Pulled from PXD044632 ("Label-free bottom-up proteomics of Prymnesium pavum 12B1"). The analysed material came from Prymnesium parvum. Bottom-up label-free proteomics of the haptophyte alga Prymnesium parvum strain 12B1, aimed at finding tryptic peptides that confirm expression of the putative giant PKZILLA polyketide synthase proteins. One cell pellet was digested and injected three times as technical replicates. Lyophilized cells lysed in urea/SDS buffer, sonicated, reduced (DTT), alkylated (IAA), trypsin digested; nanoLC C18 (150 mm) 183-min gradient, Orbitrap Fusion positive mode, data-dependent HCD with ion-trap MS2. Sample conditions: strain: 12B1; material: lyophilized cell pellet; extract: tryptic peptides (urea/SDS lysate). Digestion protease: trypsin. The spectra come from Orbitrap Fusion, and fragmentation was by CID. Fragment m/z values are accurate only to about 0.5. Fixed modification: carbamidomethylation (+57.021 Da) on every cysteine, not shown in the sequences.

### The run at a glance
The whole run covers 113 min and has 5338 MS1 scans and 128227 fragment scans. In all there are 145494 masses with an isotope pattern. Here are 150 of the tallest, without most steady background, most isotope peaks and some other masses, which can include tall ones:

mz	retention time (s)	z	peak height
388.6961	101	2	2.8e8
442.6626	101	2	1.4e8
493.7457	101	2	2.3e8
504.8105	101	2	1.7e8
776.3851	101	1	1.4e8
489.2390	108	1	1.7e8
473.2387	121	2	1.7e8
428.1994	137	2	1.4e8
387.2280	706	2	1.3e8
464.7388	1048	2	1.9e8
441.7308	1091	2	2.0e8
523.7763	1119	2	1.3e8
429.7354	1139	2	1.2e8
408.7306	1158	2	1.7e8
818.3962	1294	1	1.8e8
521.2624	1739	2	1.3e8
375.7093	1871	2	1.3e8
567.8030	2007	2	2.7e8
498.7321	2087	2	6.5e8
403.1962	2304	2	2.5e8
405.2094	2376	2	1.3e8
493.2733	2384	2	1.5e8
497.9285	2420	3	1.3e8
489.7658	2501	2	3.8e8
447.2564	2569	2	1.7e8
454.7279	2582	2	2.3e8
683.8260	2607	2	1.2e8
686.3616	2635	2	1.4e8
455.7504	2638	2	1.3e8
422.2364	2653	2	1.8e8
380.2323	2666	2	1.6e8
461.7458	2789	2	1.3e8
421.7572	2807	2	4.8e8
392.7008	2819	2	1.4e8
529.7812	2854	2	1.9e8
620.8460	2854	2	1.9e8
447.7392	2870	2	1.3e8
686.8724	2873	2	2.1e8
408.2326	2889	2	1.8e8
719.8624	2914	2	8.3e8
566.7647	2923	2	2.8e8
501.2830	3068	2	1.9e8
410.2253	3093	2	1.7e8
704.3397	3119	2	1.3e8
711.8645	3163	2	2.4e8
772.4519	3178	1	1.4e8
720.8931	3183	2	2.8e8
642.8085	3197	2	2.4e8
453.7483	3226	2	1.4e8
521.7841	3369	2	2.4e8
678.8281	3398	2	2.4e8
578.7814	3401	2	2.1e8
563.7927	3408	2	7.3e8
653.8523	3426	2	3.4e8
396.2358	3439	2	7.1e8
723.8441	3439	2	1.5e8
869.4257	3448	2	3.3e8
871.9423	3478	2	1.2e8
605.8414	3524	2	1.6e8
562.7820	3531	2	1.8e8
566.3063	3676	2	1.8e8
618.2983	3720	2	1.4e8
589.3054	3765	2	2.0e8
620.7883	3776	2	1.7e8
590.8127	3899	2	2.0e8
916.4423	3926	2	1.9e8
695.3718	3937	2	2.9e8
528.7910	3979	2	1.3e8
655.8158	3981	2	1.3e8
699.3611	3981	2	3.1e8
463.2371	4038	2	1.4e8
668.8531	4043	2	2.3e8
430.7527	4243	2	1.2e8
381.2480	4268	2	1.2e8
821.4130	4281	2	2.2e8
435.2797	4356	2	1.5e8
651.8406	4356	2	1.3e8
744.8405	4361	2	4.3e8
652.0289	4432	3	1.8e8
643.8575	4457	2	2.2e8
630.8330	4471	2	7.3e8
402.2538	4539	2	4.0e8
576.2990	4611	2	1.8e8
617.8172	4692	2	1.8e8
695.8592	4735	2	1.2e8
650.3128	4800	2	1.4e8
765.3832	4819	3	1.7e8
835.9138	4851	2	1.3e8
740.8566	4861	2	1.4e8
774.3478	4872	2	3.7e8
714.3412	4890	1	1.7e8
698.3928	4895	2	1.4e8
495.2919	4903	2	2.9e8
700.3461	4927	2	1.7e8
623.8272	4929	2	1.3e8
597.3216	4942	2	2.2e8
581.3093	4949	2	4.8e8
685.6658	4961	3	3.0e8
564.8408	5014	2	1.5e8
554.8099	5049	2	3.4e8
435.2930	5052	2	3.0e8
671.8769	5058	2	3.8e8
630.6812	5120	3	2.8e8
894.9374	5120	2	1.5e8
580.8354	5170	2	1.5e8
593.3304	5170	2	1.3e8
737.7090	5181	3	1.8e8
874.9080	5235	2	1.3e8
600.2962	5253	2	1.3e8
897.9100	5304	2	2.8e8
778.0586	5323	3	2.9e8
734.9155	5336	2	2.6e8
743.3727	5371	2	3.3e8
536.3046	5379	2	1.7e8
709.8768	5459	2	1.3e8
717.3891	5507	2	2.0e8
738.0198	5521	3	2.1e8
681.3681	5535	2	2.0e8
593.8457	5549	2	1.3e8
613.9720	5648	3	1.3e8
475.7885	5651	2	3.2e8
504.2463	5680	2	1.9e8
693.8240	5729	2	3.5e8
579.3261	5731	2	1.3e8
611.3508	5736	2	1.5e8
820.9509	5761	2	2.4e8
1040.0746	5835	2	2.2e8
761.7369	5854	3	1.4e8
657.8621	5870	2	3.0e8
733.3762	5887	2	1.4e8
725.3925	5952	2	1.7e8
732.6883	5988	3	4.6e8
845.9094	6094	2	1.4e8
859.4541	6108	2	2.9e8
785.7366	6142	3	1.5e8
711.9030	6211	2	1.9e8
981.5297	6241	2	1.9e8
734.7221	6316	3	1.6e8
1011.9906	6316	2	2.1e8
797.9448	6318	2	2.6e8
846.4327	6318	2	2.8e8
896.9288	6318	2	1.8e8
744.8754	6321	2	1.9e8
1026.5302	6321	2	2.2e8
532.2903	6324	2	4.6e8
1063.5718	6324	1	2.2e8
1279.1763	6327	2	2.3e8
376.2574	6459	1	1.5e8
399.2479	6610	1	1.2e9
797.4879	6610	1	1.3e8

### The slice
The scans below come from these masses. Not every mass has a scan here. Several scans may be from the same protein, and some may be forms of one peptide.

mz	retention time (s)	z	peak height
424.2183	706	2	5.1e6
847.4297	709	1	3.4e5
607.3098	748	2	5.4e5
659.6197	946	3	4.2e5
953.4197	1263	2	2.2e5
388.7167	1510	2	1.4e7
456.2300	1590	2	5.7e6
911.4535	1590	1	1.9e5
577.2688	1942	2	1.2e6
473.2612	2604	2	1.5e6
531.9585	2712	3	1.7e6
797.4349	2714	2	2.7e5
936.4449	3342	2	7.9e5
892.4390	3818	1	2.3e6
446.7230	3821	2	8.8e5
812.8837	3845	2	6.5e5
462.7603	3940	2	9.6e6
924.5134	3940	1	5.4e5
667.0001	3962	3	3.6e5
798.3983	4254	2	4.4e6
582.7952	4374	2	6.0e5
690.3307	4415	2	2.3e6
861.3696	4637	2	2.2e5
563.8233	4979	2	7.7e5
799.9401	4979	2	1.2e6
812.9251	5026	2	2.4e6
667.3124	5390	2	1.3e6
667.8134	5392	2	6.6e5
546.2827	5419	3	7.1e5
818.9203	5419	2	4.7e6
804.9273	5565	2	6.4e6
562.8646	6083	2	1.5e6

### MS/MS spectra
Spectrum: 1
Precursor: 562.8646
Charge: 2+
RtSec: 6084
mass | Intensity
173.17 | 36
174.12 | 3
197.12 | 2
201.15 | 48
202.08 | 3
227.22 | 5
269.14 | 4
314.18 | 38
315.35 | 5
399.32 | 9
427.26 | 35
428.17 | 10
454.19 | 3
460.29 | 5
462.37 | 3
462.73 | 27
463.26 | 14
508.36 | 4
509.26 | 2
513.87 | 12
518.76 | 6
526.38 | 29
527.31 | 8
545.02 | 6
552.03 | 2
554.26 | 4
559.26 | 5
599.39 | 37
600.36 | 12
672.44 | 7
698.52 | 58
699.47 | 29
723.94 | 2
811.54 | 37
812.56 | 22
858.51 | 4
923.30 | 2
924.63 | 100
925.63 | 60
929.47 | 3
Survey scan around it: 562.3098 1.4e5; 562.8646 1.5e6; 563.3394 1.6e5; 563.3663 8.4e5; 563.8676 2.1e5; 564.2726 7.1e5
Peptide: TVLIVPELLK, high, 90%
Protein: 5'-nucleotidase (AB1Y20_014542, A0AB34IDD7)
Annotation: 924.63 [y8]; 925.63 [y8 iso1]; 698.52 [y6]; 201.15 [b2]; 314.18 [b3]; 599.39 [y5]; 811.54 [y7]; 173.17 [a2]; 427.26 [b4]; 526.38 [b5]; 699.47 [y6 iso1]; 462.73 [y8^2+]; 812.56 [y7 iso1]; 600.36 [y5 iso1]; 428.17 [b4 iso1]; 399.32 [a4]; 527.31 [b5 iso1]; 508.36 [b5-18]

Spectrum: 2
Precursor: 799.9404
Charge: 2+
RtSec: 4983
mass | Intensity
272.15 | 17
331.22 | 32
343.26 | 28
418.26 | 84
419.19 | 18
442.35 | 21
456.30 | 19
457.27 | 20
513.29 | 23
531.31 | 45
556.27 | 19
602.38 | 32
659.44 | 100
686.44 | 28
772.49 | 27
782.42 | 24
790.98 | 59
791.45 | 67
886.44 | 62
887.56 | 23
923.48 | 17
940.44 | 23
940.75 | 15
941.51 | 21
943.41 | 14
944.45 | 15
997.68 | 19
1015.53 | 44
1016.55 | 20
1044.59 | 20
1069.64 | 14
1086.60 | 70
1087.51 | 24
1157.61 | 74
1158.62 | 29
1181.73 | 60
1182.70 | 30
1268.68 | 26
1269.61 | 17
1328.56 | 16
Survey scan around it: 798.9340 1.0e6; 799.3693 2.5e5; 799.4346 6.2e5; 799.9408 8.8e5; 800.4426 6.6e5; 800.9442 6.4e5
Peptide: VATGIAAENLGAISGVR, very high, 99%
Protein: Alpha,alpha-trehalose-phosphate synthase (UDP-forming) (AB1Y20_007584, A0AB34IVF4)
Annotation: 659.44 [y7]; 418.26 [y4]; 1157.61 [y12]; 1086.60 [y11]; 886.44 [y9]; 1181.73 [b13]; 790.98 [parent-18^2+]; 531.31 [y5]; 1015.53 [y10]; 331.22 [y3]; 602.38 [y6]; 1182.70 [b13 iso1]; 1158.62 [y12 iso1]; 772.49 [y8]; 1268.68 [b14]; 1087.51 [y11 iso1]; 887.56 [y9 iso1]; 940.44 [b10]; 513.29 [b6]; 442.35 [b5]; 1016.55 [y10 iso1]; 997.68 [b11]; 556.27 [a7]; 419.19 [y4 iso1]; 1269.61 [b14 iso1]; 923.48 [b10-17]; 272.15 [b3]; 1069.64 [y11-17]

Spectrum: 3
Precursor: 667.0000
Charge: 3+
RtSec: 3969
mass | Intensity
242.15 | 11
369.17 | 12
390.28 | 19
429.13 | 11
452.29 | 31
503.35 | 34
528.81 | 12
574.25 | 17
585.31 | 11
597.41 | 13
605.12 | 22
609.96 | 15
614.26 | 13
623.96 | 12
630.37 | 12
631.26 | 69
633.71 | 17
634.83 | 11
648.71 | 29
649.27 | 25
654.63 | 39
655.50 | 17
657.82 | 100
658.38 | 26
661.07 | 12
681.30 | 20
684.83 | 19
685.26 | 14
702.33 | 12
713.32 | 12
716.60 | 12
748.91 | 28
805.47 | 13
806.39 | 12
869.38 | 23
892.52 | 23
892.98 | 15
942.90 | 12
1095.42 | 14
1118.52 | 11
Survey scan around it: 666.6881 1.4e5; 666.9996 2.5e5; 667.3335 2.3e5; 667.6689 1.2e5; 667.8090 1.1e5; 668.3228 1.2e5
Peptide: ATGYHAAASPLEGAAGAIQSR, high, 90%
Protein: Uncharacterized protein (AB1Y20_018721, A0AB34JS94)
Annotation: 631.26 [y6]; 503.35 [y4]; 748.91 [b17^2+]; 649.27 [b14^2+]; 869.38 [b19^2+]; 684.83 [b15^2+]; 390.28 [y3]; 574.25 [y5]; 609.96 [y19^3+]; 805.47 [b18^2+]; 614.26 [b13^2+ or y6-17]; 702.33 [y7]; 661.07 [parent-18^3+]; 713.32 [b16^2+]; 585.31 [b12^2+ or y12^2+]

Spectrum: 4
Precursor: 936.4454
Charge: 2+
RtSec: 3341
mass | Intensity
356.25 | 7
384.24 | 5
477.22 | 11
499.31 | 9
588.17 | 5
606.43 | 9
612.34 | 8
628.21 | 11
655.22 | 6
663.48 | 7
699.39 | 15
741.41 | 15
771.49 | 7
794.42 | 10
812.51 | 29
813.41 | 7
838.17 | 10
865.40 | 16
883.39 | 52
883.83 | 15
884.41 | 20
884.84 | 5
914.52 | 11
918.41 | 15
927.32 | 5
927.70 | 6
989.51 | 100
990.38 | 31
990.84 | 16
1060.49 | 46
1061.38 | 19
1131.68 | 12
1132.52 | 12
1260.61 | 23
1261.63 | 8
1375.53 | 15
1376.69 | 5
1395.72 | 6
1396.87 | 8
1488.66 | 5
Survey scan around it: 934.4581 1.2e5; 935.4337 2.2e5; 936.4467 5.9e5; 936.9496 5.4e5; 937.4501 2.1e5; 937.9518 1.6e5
Peptide: LAAGALDEAAGPTQEGDASK, high, 90%
Protein: Protein farnesyltransferase/geranylgeranyltransferase type-1 subunit alpha (AB1Y20_017548, A0AB34JPG4)
Annotation: 989.51 [y10]; 883.39 [b10]; 1060.49 [y11]; 990.38 [y10 iso1]; 812.51 [b9]; 1260.61 [y13]; 1061.38 [y11 iso1]; 865.40 [b10-18]; 1375.53 [y14]; 741.41 [b8]; 1131.68 [y12]; 914.52 [y9-18]; 477.22 [y5]; 794.42 [b9-18]; 606.43 [y6]; 1261.63 [y13 iso1]; 612.34 [b7]; 813.41 [b9 iso1]; 356.25 [a5]; 771.49 [y16-18^2+]; 927.70 [parent-18^2+]; 1395.72 [b15]; 588.17 [y6-18]; 384.24 [b5]; 1488.66 [y15]; 1376.69 [y14 iso1]

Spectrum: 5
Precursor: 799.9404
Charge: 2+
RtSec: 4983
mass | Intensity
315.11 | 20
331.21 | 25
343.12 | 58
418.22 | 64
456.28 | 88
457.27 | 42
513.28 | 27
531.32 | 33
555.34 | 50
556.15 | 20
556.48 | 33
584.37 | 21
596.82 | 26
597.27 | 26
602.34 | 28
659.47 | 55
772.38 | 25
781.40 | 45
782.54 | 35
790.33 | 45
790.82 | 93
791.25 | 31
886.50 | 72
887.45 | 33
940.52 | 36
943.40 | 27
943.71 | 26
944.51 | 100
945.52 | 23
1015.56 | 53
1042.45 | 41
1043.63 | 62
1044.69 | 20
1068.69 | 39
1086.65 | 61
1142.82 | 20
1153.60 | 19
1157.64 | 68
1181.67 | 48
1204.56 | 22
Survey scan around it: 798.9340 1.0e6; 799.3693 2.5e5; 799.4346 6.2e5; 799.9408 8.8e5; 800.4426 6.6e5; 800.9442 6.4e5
The same precursor as scan 2 and at about the same time. The peaks in common include that scan's y5, y6, y7, y8, y9, y10, y11 and y12.
Peptide: VATGIAAENLGAISGVR, very high, 99%
Protein: Alpha,alpha-trehalose-phosphate synthase (UDP-forming) (AB1Y20_007584, A0AB34IVF4)
Annotation: 790.82 [parent-18^2+]; 886.50 [y9]; 1157.64 [y12]; 418.22 [y4]; 1086.65 [y11]; 659.47 [y7]; 1015.56 [y10]; 1181.67 [b13]; 1068.69 [b12]; 940.52 [b10]; 887.45 [y9 iso1]; 531.32 [y5]; 602.34 [y6]; 513.28 [b6]; 331.21 [y3]; 772.38 [y8]; 584.37 [b7]

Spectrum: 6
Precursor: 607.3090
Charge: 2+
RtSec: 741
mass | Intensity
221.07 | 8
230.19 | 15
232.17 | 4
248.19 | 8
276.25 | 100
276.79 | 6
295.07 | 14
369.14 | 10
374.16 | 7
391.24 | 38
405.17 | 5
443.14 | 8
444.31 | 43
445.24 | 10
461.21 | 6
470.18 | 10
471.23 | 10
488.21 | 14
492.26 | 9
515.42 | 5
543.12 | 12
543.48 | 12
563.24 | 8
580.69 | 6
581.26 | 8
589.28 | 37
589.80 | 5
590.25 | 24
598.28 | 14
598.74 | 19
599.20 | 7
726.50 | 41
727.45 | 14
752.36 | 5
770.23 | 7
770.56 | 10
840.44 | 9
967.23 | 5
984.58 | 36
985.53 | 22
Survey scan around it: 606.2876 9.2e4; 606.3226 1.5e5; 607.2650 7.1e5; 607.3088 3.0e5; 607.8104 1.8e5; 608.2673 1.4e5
Peptide: TQGSNPNAPVTK, very high, 99%
Protein: Uncharacterized protein (AB1Y20_018721, A0AB34JS94)
Annotation: 444.31 [y4]; 726.50 [y7]; 984.58 [y10]; 985.53 [y10 iso1]; 230.19 [b2]; 598.28 [parent-18^2+]; 488.21 [b5]; 727.45 [y7 iso1]; 471.23 [b5-17]; 445.24 [y4 iso1]; 470.18 [b5-18]; 840.44 [y8]; 248.19 [y2]; 374.16 [b4]; 752.36 [b8-18]; 515.42 [y5]

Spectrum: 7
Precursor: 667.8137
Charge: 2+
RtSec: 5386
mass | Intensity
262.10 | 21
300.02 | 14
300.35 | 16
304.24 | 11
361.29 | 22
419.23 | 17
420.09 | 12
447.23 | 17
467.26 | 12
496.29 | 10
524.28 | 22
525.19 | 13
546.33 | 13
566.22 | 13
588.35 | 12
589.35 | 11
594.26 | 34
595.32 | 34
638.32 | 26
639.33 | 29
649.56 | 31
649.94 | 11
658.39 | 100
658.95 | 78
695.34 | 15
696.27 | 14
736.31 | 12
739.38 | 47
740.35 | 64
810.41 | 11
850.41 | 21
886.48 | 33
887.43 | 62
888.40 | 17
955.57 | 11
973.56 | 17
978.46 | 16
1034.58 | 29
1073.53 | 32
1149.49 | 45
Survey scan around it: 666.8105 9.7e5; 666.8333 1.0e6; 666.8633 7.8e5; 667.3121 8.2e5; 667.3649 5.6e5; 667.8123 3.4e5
Peptide: ALDFFTN[+0.9840]GYER picked at isotope +1, moderate, 70%; ALDFFTNGYER picked at isotope +2, very low, 20%
Protein: Enhancer of rudimentary homolog (AB1Y20_021440, A0AB34JKL2)
Annotation, assuming the first: 658.39 [parent-18^2+]; 740.35 [y6]; 887.43 [y7]; 1149.49 [y9]; 594.26 [b5]; 1034.58 [y8]; 639.33 [y5]; 524.28 [y4]; 850.41 [b8-17]; 888.40 [y7 iso1]; 447.23 [b4]; 419.23 [a4]; 695.34 [b6]; 467.26 [y3]; 810.41 [b7]; 304.24 [y2]

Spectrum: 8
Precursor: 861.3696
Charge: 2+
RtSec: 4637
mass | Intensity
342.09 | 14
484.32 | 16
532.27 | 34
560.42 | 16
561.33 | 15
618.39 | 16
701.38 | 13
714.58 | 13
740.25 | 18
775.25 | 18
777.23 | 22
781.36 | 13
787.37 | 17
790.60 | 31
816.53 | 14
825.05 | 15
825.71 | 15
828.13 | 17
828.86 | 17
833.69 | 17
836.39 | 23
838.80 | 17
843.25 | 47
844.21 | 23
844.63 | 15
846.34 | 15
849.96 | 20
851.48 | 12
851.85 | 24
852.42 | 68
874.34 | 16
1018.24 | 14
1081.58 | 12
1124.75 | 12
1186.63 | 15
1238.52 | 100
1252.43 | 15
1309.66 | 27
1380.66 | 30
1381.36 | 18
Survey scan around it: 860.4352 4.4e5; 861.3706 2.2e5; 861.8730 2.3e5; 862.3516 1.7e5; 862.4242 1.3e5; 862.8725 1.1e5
Peptide: NQVAAGCFSGTM[+15.9949]MGFK, low, 50%; NQVAAGCFSGTMM[+15.9949]GFK, low, 40%
Protein: NADH dehydrogenase [ubiquinone] 1 alpha subcomplex subunit 11 (AB1Y20_023729, A0AB34JEA1)
Annotation, assuming the first: 1238.52 [y11]; 852.42 [parent-18^2+]; 1380.66 [y13]; 1309.66 [y12]; 787.37 [y7]; 874.34 [y8]; 484.32 [b5]; 342.09 [b3]; 701.38 [b7]

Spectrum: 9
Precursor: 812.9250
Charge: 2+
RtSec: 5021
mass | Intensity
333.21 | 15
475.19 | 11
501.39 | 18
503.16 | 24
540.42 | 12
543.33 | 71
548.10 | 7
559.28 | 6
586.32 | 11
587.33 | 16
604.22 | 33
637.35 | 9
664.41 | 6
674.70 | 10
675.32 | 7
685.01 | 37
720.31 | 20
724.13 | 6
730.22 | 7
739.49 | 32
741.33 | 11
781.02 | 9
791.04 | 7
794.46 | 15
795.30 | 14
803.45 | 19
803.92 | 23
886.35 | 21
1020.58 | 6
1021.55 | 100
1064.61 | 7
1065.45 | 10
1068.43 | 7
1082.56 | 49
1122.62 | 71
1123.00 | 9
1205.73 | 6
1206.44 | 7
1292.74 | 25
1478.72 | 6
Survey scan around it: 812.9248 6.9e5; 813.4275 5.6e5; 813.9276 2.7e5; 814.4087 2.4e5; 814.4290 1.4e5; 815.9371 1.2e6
Peptide: NAM[+15.9949]GITPGQPVPLWK, very high, 99%
Protein: Uncharacterized protein (AB1Y20_004965, A0AB34J4K9)
Annotation: 1021.55 [y9]; 1122.62 [y10]; 543.33 [y4]; 1082.56 [b11]; 604.22 [b6]; 739.49 [y6]; 1292.74 [y12]; 503.16 [b5]; 803.92 [parent-18^2+]; 886.35 [b9]; 720.31 [y13^2+]; 587.33 [b6-17]; 333.21 [y2 or b3]; 741.33 [b8-17]; 586.32 [b6-18]; 475.19 [a5]; 1065.45 [b11-17]; 1064.61 [b11-18]; 1478.72 [b14]

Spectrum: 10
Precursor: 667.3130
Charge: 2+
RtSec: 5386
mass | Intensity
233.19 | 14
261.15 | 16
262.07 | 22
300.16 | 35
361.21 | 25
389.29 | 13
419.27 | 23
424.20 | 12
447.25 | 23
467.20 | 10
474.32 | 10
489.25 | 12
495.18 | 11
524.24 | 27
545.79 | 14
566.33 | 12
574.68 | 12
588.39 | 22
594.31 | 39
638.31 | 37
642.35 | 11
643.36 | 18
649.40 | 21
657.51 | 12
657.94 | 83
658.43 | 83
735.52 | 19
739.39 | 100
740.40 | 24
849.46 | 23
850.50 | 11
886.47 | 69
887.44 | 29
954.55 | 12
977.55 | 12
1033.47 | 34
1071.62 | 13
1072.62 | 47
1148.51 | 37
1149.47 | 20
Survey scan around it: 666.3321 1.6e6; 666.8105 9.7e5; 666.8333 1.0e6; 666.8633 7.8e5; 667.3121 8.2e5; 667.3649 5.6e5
Peptide: ALDFFTNGYER picked at isotope +1, very high, 99%
Protein: Enhancer of rudimentary homolog (AB1Y20_021440, A0AB34JKL2)
Annotation: 739.39 [y6]; 657.94 [parent-18^2+]; 886.47 [y7]; 594.31 [b5]; 638.31 [y5]; 1148.51 [y9]; 300.16 [b3]; 1033.47 [y8]; 887.44 [y7 iso1]; 524.24 [y4]; 361.21 [y6-18^2+]; 740.40 [y6 iso1]; 849.46 [b8-17]; 419.27 [a4]; 447.25 [b4]; 1149.47 [y9 iso1]; 574.68 [y9^2+]; 850.50 [b8-17 iso1]; 467.20 [y3]

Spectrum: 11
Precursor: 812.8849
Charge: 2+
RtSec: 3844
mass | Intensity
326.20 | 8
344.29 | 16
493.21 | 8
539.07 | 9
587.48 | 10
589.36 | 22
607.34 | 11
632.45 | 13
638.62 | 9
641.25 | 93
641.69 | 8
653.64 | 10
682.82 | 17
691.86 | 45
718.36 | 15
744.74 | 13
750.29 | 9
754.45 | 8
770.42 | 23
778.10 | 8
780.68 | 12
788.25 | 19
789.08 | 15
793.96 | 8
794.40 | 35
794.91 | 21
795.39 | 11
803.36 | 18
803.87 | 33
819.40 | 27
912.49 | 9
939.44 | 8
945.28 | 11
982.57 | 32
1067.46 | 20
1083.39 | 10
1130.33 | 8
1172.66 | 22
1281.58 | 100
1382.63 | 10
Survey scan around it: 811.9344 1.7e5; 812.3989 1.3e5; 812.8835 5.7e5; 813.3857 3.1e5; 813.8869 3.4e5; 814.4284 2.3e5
Peptide: ELTPTTYTEEDVAR, very high, 99%
Protein: Uncharacterized protein (AB1Y20_018721, A0AB34JS94)
Annotation: 1281.58 [y11]; 641.25 [y11^2+]; 691.86 [y12^2+]; 803.87 [parent-18^2+]; 982.57 [y8]; 819.40 [y7]; 589.36 [y5]; 682.82 [y12-18^2+]; 344.29 [b3]; 718.36 [y6]; 632.45 [y11-18^2+]; 1382.63 [y12]; 1083.39 [y9]; 326.20 [b3-18]

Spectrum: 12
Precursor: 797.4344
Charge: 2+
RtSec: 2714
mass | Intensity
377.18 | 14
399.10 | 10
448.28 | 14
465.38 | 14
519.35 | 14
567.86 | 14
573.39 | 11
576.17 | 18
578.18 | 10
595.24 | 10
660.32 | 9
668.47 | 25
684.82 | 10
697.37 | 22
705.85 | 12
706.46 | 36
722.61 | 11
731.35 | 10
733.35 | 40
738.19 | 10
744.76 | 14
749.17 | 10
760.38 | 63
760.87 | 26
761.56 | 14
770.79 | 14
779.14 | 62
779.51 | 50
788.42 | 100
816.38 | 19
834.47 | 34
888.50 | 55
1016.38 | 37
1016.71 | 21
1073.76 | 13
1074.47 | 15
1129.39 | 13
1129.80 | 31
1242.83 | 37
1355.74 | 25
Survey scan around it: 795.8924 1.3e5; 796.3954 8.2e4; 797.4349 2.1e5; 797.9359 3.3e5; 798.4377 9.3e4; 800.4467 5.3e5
Peptide: HTILLQQPTSAAASR, high, 90%
Protein: Enhancer of rudimentary homolog (AB1Y20_021440, A0AB34JKL2)
Annotation: 788.42 [parent-18^2+]; 760.38 [y8]; 888.50 [y9]; 1242.83 [y12]; 1016.38 [y10]; 706.46 [b6]; 834.47 [b7]; 1129.80 [y11]; 1355.74 [y13]; 816.38 [b7-18]; 465.38 [b4]; 578.18 [b5]

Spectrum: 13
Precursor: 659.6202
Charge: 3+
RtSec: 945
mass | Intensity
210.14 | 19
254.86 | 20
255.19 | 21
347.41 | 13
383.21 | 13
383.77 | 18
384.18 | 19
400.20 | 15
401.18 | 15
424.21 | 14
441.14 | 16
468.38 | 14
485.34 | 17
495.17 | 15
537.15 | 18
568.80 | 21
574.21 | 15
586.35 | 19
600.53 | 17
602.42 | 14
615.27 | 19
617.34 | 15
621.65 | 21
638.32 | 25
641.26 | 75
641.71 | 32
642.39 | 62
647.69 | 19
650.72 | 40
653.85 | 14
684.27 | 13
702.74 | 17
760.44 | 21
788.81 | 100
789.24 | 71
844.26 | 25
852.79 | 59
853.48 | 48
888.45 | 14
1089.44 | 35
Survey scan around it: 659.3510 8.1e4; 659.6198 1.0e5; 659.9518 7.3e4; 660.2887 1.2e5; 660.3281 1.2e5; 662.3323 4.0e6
Peptide: GGSAQGDESDSDSGRPTPTR, high, 90%
Protein: Alpha,alpha-trehalose-phosphate synthase (UDP-forming) (AB1Y20_007584, A0AB34IVF4)
Annotation: 788.81 [y15^2+]; 852.79 [y16^2+]; 638.32 [y12^2+]; 760.44 [y14^2+]; 255.19 [b4-18]; 384.18 [b5-17]; 537.15 [y10^2+]; 702.74 [y13^2+]; 441.14 [b6-17]; 401.18 [b5]; 888.45 [y17^2+]; 653.85 [parent-18^3+]; 684.27 [b8-18]; 383.21 [b5-18]

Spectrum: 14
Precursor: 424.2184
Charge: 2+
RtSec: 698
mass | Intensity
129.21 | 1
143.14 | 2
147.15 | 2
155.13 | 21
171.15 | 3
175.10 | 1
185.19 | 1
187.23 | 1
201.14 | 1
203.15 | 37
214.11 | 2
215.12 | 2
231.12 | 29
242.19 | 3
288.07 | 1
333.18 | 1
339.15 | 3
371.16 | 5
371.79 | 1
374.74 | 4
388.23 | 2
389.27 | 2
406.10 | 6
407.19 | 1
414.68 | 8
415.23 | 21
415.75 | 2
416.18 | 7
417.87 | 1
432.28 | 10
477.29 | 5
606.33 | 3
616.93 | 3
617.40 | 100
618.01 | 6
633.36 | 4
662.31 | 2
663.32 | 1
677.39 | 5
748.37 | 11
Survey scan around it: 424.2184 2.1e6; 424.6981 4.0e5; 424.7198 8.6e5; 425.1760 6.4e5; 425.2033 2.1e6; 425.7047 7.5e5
Peptide: VMGQPTSK, very high, 99%
Protein: Uncharacterized protein (AB1Y20_004965, A0AB34J4K9)
Annotation: 617.40 [y6]; 203.15 [a2]; 231.12 [b2]; 748.37 [y7]; 432.28 [y4]; 374.74 [y7^2+]; 147.15 [y1]

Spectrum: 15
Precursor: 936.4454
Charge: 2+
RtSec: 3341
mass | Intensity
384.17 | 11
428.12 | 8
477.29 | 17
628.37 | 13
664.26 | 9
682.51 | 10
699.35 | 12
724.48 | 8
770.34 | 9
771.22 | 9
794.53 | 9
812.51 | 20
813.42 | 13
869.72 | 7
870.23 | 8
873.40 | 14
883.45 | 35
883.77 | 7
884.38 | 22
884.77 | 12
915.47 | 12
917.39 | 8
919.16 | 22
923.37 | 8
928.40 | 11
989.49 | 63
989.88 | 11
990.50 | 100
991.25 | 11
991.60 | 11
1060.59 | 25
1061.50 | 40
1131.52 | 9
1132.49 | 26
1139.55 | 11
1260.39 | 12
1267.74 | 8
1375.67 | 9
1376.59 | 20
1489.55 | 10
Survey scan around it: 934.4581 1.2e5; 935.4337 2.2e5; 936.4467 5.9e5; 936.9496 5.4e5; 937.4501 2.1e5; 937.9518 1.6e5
The same precursor as scan 4 and at about the same time. Shared peaks include scan 4's b9, b10, y5, y10, y11, y12, y13 and y14.
Peptide: LAAGALDEAAGPTQEGDASK, high, 90%
Protein: Protein farnesyltransferase/geranylgeranyltransferase type-1 subunit alpha (AB1Y20_017548, A0AB34JPG4)
Annotation: 989.49 [y10]; 883.45 [b10]; 1060.59 [y11]; 812.51 [b9]; 477.29 [y5]; 813.42 [b9 iso1]; 915.47 [y9-17]; 1260.39 [y13]; 384.17 [b5]; 1131.52 [y12]; 1375.67 [y14]; 794.53 [b9-18]; 724.48 [b8-17]

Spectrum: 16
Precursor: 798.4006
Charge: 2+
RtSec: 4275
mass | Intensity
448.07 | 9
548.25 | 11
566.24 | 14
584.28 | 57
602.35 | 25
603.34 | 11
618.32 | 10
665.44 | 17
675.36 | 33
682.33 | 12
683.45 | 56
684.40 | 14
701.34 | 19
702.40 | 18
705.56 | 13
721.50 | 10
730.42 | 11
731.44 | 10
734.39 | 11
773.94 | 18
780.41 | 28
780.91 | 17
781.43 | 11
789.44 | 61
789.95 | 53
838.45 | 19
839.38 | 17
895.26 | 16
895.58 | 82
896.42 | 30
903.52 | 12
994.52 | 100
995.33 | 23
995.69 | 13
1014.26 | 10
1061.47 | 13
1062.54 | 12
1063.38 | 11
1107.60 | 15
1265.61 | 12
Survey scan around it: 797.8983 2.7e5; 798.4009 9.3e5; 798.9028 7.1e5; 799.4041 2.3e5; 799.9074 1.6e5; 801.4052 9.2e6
Peptide: GATTGTIVGYNLESGR, very high, 99%
Protein: Thioredoxin domain-containing protein (AB1Y20_017319, A0AB34JM49)
Annotation: 994.52 [y9]; 895.58 [y8]; 789.44 [parent-18^2+]; 584.28 [b7-18]; 675.36 [y6]; 896.42 [y8 iso1]; 602.35 [b7]; 995.33 [y9 iso1]; 838.45 [y7]; 701.34 [b8]; 1107.60 [y10]; 1265.61 [y12]; 903.52 [b10-18]; 730.42 [a9]; 603.34 [b7 iso1]; 734.39 [y14^2+]

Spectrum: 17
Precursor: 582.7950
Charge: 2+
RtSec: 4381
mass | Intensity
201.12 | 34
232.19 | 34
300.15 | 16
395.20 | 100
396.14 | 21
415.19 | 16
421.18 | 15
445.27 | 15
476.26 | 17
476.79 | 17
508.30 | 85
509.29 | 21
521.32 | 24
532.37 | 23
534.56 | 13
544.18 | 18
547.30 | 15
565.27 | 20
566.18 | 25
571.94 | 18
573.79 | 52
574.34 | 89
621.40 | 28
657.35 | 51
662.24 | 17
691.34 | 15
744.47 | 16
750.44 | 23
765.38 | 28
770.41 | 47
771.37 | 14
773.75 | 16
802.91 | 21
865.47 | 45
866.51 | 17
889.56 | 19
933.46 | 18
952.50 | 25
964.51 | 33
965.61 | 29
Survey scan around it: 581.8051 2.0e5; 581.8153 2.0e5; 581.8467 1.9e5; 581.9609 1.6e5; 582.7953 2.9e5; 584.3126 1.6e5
Peptide: AEVDEIIYGR, very high, 99%
Protein: Uncharacterized protein (AB1Y20_018721, A0AB34JS94)
Annotation: 395.20 [y3]; 508.30 [y4]; 573.79 [parent-18^2+]; 657.35 [b6]; 770.41 [b7]; 865.47 [y7]; 232.19 [y2]; 201.12 [b2]; 964.51 [y8]; 621.40 [y5]; 750.44 [y6]; 509.29 [y4 iso1]; 396.14 [y3 iso1]; 933.46 [b8]; 544.18 [b5]; 866.51 [y7 iso1]; 300.15 [b3]; 415.19 [b4]; 547.30 [y9^2+]; 771.37 [b7 iso1]

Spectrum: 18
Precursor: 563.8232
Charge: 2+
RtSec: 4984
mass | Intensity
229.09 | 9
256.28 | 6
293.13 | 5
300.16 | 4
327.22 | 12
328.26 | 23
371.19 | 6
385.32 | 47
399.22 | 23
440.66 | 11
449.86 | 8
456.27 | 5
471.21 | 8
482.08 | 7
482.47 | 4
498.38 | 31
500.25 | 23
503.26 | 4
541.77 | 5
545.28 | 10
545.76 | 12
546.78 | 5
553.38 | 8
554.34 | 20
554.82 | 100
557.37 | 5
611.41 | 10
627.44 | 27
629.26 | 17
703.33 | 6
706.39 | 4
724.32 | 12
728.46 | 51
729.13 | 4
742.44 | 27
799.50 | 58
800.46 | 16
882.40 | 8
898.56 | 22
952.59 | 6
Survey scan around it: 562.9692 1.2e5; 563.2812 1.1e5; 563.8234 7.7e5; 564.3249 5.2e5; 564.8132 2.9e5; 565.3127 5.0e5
Peptide: LDVATELPLR, very high, 99%
Protein: Alpha,alpha-trehalose-phosphate synthase (UDP-forming) (AB1Y20_007584, A0AB34IVF4)
Annotation: 554.82 [parent-18^2+]; 799.50 [y7]; 728.46 [y6]; 385.32 [y3]; 498.38 [y4]; 627.44 [y5]; 742.44 [b7]; 328.26 [b3]; 399.22 [b4]; 500.25 [b5]; 898.56 [y8]; 629.26 [b6]; 800.46 [y7 iso1]; 724.32 [b7-18]; 611.41 [b6-18]; 229.09 [b2]; 449.86 [y8^2+]; 952.59 [b9]; 371.19 [a4]; 300.16 [a3]

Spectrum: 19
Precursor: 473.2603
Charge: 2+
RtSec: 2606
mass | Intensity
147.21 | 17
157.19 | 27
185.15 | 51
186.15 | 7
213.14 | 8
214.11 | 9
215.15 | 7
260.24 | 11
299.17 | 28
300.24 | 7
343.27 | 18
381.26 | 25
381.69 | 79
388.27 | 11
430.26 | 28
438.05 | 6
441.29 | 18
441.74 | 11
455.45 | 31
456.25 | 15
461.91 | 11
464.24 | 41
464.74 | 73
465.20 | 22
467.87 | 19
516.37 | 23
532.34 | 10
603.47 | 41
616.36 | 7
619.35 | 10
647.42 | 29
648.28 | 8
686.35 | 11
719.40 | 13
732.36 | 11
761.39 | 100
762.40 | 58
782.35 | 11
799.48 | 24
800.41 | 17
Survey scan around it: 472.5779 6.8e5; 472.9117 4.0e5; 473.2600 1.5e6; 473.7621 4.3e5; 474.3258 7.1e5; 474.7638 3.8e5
Peptide: ALNMQQIK, very high, 99%
Protein: 5'-nucleotidase (AB1Y20_014542, A0AB34IDD7)
Annotation: 761.39 [y6]; 381.69 [y6^2+]; 464.74 [parent-18^2+]; 762.40 [y6 iso1]; 185.15 [b2]; 647.42 [y5]; 430.26 [b4]; 299.17 [b3]; 157.19 [a2]; 799.48 [b7]; 516.37 [y4]; 147.21 [y1]; 686.35 [b6]; 782.35 [b7-17]; 260.24 [y2]; 388.27 [y3]; 648.28 [y5 iso1]; 438.05 [y7^2+]

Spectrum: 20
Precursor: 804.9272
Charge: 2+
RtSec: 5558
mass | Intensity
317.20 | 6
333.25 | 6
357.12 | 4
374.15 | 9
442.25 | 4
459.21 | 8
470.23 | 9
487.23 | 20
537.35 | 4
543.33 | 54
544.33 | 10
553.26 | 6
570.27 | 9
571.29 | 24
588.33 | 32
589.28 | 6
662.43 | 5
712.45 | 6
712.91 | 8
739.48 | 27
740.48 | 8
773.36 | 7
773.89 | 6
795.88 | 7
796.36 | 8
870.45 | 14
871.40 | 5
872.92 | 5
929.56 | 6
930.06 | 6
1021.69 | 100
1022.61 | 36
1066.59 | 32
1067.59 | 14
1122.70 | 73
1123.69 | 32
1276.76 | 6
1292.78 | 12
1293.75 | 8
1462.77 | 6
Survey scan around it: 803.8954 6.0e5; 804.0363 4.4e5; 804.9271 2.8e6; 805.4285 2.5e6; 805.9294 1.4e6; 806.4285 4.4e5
Against scan 9, the neutral mass is about 16.00 Da lighter. The peaks in common include that scan's y4, y6, y9, y10 and y12. Shifted by that mass: that scan's b5 to 487.23, b6 to 588.33, b9 to 870.45, b11 to 1066.59, b14 to 1462.77.
Peptide: NAMGITPGQPVPLWK, very high, 99%
Protein: Uncharacterized protein (AB1Y20_004965, A0AB34J4K9)
Annotation: 1021.69 [y9]; 1122.70 [y10]; 543.33 [y4]; 1022.61 [y9 iso1]; 588.33 [b6]; 1066.59 [b11]; 1123.69 [y10 iso1]; 739.48 [y6]; 571.29 [b6-17]; 487.23 [b5]; 1067.59 [b11 iso1]; 870.45 [b9]; 1292.78 [y12]; 544.33 [y4 iso1]; 570.27 [b6-18]; 374.15 [b4]; 470.23 [b5-17]; 459.21 [a5]; 740.48 [y6 iso1]; 1293.75 [y12 iso1]; 795.88 [parent-18^2+]; 333.25 [y2]; 589.28 [b6 iso1]; 1462.77 [b14]; 1276.76 [b13]; 317.20 [b3]; 712.45 [y13^2+]; 871.40 [b9 iso1]; 357.12 [b4-17]

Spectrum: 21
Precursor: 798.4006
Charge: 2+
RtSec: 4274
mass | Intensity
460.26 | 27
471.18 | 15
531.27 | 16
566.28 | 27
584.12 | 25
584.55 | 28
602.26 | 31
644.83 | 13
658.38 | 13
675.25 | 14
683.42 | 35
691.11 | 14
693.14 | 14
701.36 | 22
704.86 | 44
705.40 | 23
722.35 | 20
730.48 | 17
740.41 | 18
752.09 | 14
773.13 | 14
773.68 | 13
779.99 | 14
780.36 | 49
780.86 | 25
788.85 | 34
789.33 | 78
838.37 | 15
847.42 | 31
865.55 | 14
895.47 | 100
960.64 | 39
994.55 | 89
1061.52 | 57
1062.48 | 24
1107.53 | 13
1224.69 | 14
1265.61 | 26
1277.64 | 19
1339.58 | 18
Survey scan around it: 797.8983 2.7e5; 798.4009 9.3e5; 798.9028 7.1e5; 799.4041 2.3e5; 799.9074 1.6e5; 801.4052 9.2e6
The same precursor as scan 16 and at about the same time. Recurring here: scan 16's b7, b8, y6, y7, y8, y9, y10 and y12.
Peptide: GATTGTIVGYNLESGR, very high, 99%
Protein: Thioredoxin domain-containing protein (AB1Y20_017319, A0AB34JM49)
Annotation: 895.47 [y8]; 994.55 [y9]; 789.33 [parent-18^2+]; 602.26 [b7]; 1265.61 [y12]; 701.36 [b8]; 1277.64 [b13]; 740.41 [b9-18]; 471.18 [b6-18]; 838.37 [y7]; 675.25 [y6]; 658.38 [y6-17]; 1107.53 [y10]

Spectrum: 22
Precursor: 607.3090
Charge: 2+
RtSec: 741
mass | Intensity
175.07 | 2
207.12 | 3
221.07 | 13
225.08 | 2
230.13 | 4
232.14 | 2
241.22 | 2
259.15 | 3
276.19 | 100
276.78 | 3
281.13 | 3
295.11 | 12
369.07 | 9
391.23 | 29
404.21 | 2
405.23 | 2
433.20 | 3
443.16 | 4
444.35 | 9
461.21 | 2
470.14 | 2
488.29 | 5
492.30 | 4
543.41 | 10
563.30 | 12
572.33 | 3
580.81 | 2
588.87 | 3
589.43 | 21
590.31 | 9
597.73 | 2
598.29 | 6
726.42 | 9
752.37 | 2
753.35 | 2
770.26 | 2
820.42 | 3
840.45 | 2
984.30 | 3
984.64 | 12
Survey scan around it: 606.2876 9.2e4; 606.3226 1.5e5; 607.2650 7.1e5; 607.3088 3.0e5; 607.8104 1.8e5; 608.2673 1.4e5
Same precursor as scan 6 and at about the same time. The peaks in common include scan 6's b2, b5, y4, y7, y8 and y10.
Peptide: TQGSNPNAPVTK, high, 90%
Protein: Uncharacterized protein (AB1Y20_018721, A0AB34JS94)
Annotation: 984.64 [y10]; 444.35 [y4]; 726.42 [y7]; 488.29 [b5]; 230.13 [b2]; 259.15 [a3]; 753.35 [b8-17]; 840.45 [y8]; 470.14 [b5-18]; 770.26 [b8]; 752.37 [b8-18]

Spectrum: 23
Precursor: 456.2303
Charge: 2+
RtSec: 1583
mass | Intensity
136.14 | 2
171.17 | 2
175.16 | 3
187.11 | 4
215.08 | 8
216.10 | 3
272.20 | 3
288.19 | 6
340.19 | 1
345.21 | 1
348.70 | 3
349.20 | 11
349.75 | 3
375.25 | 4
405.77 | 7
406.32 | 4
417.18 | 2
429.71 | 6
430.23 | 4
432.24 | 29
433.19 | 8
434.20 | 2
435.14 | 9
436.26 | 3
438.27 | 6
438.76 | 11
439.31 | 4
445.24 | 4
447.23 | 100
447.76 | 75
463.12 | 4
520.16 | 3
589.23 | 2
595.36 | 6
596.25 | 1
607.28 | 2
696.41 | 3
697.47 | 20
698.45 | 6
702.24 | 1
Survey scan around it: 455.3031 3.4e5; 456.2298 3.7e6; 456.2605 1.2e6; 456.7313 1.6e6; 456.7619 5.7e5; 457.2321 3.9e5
Peptide: QSTYGSLR, very high, 99%
Protein: Uncharacterized protein (AB1Y20_004965, A0AB34J4K9)
Annotation: 447.23 [parent-18^2+]; 432.24 [y4]; 433.19 [y4 iso1]; 288.19 [y2]; 595.36 [y5]; 375.25 [y3]; 463.12 [b4-17]; 696.41 [y6]; 348.70 [y6^2+]; 520.16 [b5-17]; 175.16 [y1]; 136.14 [imm Y]; 607.28 [b6-17]

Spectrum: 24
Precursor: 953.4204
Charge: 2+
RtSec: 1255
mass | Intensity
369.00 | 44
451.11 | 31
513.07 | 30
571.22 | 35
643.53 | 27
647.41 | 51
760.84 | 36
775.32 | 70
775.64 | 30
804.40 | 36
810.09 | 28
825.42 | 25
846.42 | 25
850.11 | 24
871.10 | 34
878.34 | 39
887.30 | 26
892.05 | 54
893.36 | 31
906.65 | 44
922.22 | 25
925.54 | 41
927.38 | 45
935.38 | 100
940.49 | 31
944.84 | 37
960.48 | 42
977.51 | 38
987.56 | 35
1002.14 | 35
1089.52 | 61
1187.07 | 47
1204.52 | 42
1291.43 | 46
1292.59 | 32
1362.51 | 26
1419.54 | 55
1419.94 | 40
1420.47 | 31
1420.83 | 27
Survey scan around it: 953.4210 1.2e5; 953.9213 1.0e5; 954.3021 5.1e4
Peptide: no confident match

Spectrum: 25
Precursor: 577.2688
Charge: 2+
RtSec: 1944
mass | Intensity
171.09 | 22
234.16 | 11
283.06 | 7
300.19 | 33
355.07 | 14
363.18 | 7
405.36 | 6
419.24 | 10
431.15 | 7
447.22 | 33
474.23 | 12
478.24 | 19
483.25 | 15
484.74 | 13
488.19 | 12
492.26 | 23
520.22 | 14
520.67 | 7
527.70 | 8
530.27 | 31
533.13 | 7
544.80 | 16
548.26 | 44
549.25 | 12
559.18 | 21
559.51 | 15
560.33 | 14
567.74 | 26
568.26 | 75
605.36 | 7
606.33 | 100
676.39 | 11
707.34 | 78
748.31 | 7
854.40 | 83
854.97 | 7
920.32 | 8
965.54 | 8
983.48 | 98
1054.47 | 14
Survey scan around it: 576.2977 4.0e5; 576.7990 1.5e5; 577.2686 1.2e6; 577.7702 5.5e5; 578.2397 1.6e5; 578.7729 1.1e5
Peptide: VAEFTGADESK, very high, 99%
Protein: Thioredoxin domain-containing protein (AB1Y20_017319, A0AB34JM49)
Annotation: 606.33 [y6]; 983.48 [y9]; 854.40 [y8]; 707.34 [y7]; 568.26 [parent-18^2+]; 548.26 [b5]; 300.19 [b3]; 447.22 [b4]; 530.27 [b5-18]; 492.26 [y9^2+]; 171.09 [b2]; 478.24 [y4]; 483.25 [y9-18^2+]; 1054.47 [y10]; 549.25 [y5]; 234.16 [y2]; 676.39 [b7]; 419.24 [a4]; 920.32 [b9]; 527.70 [y10^2+]; 605.36 [b6]; 283.06 [b3-17]; 363.18 [y3]

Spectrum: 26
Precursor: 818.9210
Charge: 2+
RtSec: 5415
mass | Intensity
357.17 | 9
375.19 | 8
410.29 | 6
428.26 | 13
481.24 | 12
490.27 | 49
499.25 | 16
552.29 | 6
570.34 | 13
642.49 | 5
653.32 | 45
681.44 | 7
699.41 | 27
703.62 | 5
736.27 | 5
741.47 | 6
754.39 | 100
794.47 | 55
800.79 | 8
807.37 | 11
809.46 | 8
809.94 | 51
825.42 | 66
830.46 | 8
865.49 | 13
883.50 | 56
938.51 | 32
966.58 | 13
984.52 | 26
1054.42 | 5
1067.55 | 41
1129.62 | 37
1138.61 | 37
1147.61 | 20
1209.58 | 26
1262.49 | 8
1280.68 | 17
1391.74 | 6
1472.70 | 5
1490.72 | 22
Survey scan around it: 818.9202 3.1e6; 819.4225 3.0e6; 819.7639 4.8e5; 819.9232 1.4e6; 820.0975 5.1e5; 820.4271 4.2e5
Peptide: ATALAAAELATYDEVK, very high, 99%
Protein: Uncharacterized protein (AB1Y20_004965, A0AB34J4K9)
Annotation: 754.39 [y6]; 825.42 [y7]; 883.50 [b10]; 794.47 [b9-18]; 809.94 [parent-18^2+]; 490.27 [y4]; 653.32 [y5]; 1067.55 [y9]; 1129.62 [b12-18]; 1138.61 [y10]; 938.51 [y8]; 699.41 [b8]; 1209.58 [y11]; 984.52 [b11]; 1490.72 [b15]; 1147.61 [b12]; 1280.68 [y12]; 499.25 [b6]; 428.26 [b5]; 966.58 [b11-18]; 865.49 [b10-18]; 570.34 [b7]; 481.24 [b6-18]; 807.37 [y7-18]; 357.17 [b4]; 1262.49 [b13]; 375.19 [y3]; 681.44 [b8-18]; 552.29 [b7-18]; 1391.74 [b14]; 410.29 [b5-18]; 1472.70 [b15-18]; 736.27 [y6-18]

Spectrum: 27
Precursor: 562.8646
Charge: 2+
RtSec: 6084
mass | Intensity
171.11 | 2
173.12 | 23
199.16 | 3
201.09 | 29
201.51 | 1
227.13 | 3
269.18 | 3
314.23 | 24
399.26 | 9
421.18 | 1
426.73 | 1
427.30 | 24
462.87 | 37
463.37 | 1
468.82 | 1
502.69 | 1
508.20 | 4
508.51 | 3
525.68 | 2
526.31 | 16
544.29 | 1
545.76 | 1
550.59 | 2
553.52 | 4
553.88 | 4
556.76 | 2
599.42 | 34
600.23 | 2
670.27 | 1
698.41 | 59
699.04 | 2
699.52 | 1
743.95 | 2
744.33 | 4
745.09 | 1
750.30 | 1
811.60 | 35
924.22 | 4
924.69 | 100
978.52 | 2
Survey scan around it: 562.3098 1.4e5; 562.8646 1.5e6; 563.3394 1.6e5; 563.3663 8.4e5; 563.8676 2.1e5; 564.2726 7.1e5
Same precursor as scan 1 and at about the same time. The peaks in common include scan 1's b3, b4, b5, y5, y6, y7, y8 and y8^2+.
Peptide: TVLIVPELLK, very high, 99%
Protein: 5'-nucleotidase (AB1Y20_014542, A0AB34IDD7)
Annotation: 924.69 [y8]; 698.41 [y6]; 462.87 [y8^2+]; 811.60 [y7]; 599.42 [y5]; 201.09 [b2]; 427.30 [b4]; 314.23 [b3]; 173.12 [a2]; 526.31 [b5]; 399.26 [a4]; 553.88 [parent-18^2+]; 508.51 [b5-18]; 600.23 [y5 iso1]

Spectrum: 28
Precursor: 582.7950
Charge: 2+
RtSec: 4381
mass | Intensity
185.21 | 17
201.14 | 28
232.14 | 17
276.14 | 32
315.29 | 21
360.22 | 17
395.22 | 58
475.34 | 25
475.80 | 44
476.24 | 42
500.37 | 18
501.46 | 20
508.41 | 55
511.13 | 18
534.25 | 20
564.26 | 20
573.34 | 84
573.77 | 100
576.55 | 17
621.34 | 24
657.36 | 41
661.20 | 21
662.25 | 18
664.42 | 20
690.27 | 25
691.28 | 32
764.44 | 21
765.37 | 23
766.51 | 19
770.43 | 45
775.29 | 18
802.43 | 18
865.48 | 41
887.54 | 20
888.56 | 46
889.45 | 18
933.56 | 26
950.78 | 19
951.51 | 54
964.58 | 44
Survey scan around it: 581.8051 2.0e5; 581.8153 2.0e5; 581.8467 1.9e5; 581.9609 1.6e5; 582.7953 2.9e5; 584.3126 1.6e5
The same precursor as scan 17 and at about the same time. Recurring here: scan 17's b7, b8, y2, y3, y4, y5, y7 and y8.
Peptide: AEVDEIIYGR, very high, 99%
Protein: Uncharacterized protein (AB1Y20_018721, A0AB34JS94)
Annotation: 573.77 [parent-18^2+]; 395.22 [y3]; 508.41 [y4]; 770.43 [b7]; 964.58 [y8]; 657.36 [b6]; 865.48 [y7]; 201.14 [b2]; 933.56 [b8]; 621.34 [y5]; 232.14 [y2]

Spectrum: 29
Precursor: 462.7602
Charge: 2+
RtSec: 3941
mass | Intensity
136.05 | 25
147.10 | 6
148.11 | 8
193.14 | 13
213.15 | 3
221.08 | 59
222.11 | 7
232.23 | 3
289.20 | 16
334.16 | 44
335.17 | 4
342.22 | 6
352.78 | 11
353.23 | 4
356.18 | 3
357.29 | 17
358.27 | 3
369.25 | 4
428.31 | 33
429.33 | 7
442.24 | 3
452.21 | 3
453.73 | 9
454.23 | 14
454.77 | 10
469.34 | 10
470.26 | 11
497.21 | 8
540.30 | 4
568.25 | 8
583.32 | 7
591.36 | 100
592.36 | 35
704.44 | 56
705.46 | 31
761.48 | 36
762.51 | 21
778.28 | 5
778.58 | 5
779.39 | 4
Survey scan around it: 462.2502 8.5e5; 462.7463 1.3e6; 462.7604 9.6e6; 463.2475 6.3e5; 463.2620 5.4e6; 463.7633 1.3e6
Peptide: YGLYAPIK, very high, 98%
Protein: Uncharacterized protein (AB1Y20_004965, A0AB34J4K9)
Annotation: 591.36 [y5]; 221.08 [b2]; 704.44 [y6]; 334.16 [b3]; 761.48 [y7]; 592.36 [y5 iso1]; 428.31 [y4]; 705.46 [y6 iso1]; 762.51 [y7 iso1]; 357.29 [y3]; 193.14 [a2]; 352.78 [y6^2+]; 453.73 [parent-18^2+]; 497.21 [b4]; 568.25 [b5]; 429.33 [y4 iso1]; 147.10 [y1]; 778.28 [b7]; 540.30 [a5]; 358.27 [y3 iso1]

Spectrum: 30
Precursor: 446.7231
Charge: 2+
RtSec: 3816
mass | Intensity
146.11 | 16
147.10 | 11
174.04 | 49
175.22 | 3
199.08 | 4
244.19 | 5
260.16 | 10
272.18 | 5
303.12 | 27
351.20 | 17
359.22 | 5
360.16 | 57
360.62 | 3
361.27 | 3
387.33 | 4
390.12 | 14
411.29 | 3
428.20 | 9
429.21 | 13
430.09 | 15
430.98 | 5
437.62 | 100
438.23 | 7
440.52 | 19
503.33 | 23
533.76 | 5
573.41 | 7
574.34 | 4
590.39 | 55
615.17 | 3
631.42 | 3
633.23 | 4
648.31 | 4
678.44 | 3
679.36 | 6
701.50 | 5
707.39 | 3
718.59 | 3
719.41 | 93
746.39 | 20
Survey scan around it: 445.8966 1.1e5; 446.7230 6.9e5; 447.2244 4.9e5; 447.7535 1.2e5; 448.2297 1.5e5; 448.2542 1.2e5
Peptide: [+42.0106]-MESGSVLK, very high, 99%
Protein: Uncharacterized protein (AB1Y20_004965, A0AB34J4K9)
Annotation: 437.62 [parent-18^2+]; 719.41 [y7]; 360.16 [y7^2+]; 590.39 [y6]; 174.04 [b1]; 303.12 [b2]; 503.33 [y5]; 746.39 [b7]; 351.20 [y7-18^2+]; 146.11 [a1]; 390.12 [b3]; 429.21 [b4-18 or y4-17]; 147.10 [y1]; 260.16 [y2]; 428.20 [y4-18]; 573.41 [y6-17]; 359.22 [y3]; 633.23 [b6]; 615.17 [b6-18]

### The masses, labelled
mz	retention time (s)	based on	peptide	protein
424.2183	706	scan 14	VMGQPTSK	Uncharacterized protein (A0AB34J4K9)
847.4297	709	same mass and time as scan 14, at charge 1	VMGQPTSK	Uncharacterized protein (A0AB34J4K9)
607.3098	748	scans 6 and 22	TQGSNPNAPVTK	Uncharacterized protein (A0AB34JS94)
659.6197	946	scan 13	GGSAQGDESDSDSGRPTPTR	Alpha,alpha-trehalose-phosphate synthase (UDP-forming) (A0AB34IVF4)
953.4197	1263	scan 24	unknown	-
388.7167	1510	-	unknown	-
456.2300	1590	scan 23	QSTYGSLR	Uncharacterized protein (A0AB34J4K9)
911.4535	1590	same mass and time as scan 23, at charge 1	QSTYGSLR	Uncharacterized protein (A0AB34J4K9)
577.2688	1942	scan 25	VAEFTGADESK	Thioredoxin domain-containing protein (A0AB34JM49)
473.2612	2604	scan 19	ALNMQQIK	5'-nucleotidase (A0AB34IDD7)
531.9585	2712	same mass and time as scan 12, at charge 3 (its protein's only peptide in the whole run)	HTILLQQPTSAAASR	Enhancer of rudimentary homolog (A0AB34JKL2) (rests on one peptide)
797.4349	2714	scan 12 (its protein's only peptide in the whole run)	HTILLQQPTSAAASR	Enhancer of rudimentary homolog (A0AB34JKL2) (rests on one peptide)
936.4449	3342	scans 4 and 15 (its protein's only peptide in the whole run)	LAAGALDEAAGPTQEGDASK	Protein farnesyltransferase/geranylgeranyltransferase type-1 subunit alpha (A0AB34JPG4) (rests on one peptide)
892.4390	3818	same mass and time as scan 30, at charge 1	[+42.0106]-MESGSVLK	Uncharacterized protein (A0AB34J4K9)
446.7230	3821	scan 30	[+42.0106]-MESGSVLK	Uncharacterized protein (A0AB34J4K9)
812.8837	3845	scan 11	ELTPTTYTEEDVAR	Uncharacterized protein (A0AB34JS94)
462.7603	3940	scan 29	YGLYAPIK	Uncharacterized protein (A0AB34J4K9)
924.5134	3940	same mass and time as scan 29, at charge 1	YGLYAPIK	Uncharacterized protein (A0AB34J4K9)
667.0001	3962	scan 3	ATGYHAAASPLEGAAGAIQSR	Uncharacterized protein (A0AB34JS94)
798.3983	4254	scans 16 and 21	GATTGTIVGYNLESGR	Thioredoxin domain-containing protein (A0AB34JM49)
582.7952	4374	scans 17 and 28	AEVDEIIYGR	Uncharacterized protein (A0AB34JS94)
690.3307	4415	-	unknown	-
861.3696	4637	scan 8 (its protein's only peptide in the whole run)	NQVAAGCFSGTM[+15.9949]MGFK (site uncertain)	NADH dehydrogenase [ubiquinone] 1 alpha subcomplex subunit 11 (A0AB34JEA1) (rests on one peptide)
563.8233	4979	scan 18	LDVATELPLR	Alpha,alpha-trehalose-phosphate synthase (UDP-forming) (A0AB34IVF4)
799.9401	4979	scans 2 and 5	VATGIAAENLGAISGVR	Alpha,alpha-trehalose-phosphate synthase (UDP-forming) (A0AB34IVF4)
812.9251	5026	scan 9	NAM[+15.9949]GITPGQPVPLWK	Uncharacterized protein (A0AB34J4K9)
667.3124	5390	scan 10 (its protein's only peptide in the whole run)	ALDFFTNGYER picked at isotope +1	Enhancer of rudimentary homolog (A0AB34JKL2) (rests on one peptide)
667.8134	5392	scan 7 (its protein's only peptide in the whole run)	ALDFFTN[+0.9840]GYER picked at isotope +1 (uncertain)	Enhancer of rudimentary homolog (A0AB34JKL2) (rests on one peptide)
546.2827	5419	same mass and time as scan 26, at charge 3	ATALAAAELATYDEVK	Uncharacterized protein (A0AB34J4K9)
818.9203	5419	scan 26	ATALAAAELATYDEVK	Uncharacterized protein (A0AB34J4K9)
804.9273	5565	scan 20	NAMGITPGQPVPLWK	Uncharacterized protein (A0AB34J4K9)
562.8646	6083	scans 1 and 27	TVLIVPELLK	5'-nucleotidase (A0AB34IDD7)

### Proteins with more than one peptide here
- Scans 1, 19 and 27: 2 peptides of 5'-nucleotidase (AB1Y20_014542, A0AB34IDD7). These scans cover residues 90-97 and 407-416 of its 560 residues.
- Scans 2, 5, 13 and 18: 3 peptides of Alpha,alpha-trehalose-phosphate synthase (UDP-forming) (AB1Y20_007584, A0AB34IVF4). These scans cover residues 593-602 and 991-1027 of its 1298 residues.
- Scans 3, 6, 11, 17, 22 and 28: 4 peptides of Uncharacterized protein (AB1Y20_018721, A0AB34JS94). These scans cover residues 9-29, 75-86 and 1027-1050 of its 1358 residues.
- Scans 7, 10 and 12: 2 peptides of Enhancer of rudimentary homolog (AB1Y20_021440, A0AB34JKL2). These scans cover residues 82-96 and 107-117 of its 180 residues.
- Scans 9, 14, 20, 23, 26, 29 and 30: 6 peptides of Uncharacterized protein (AB1Y20_004965, A0AB34J4K9). These scans cover residues 1-8, 75-105, 179-194 and 235-242 of its 298 residues.
- Scans 16, 21 and 25: 2 peptides of Thioredoxin domain-containing protein (AB1Y20_017319, A0AB34JM49). These scans cover residues 92-102 and 191-206 of its 279 residues.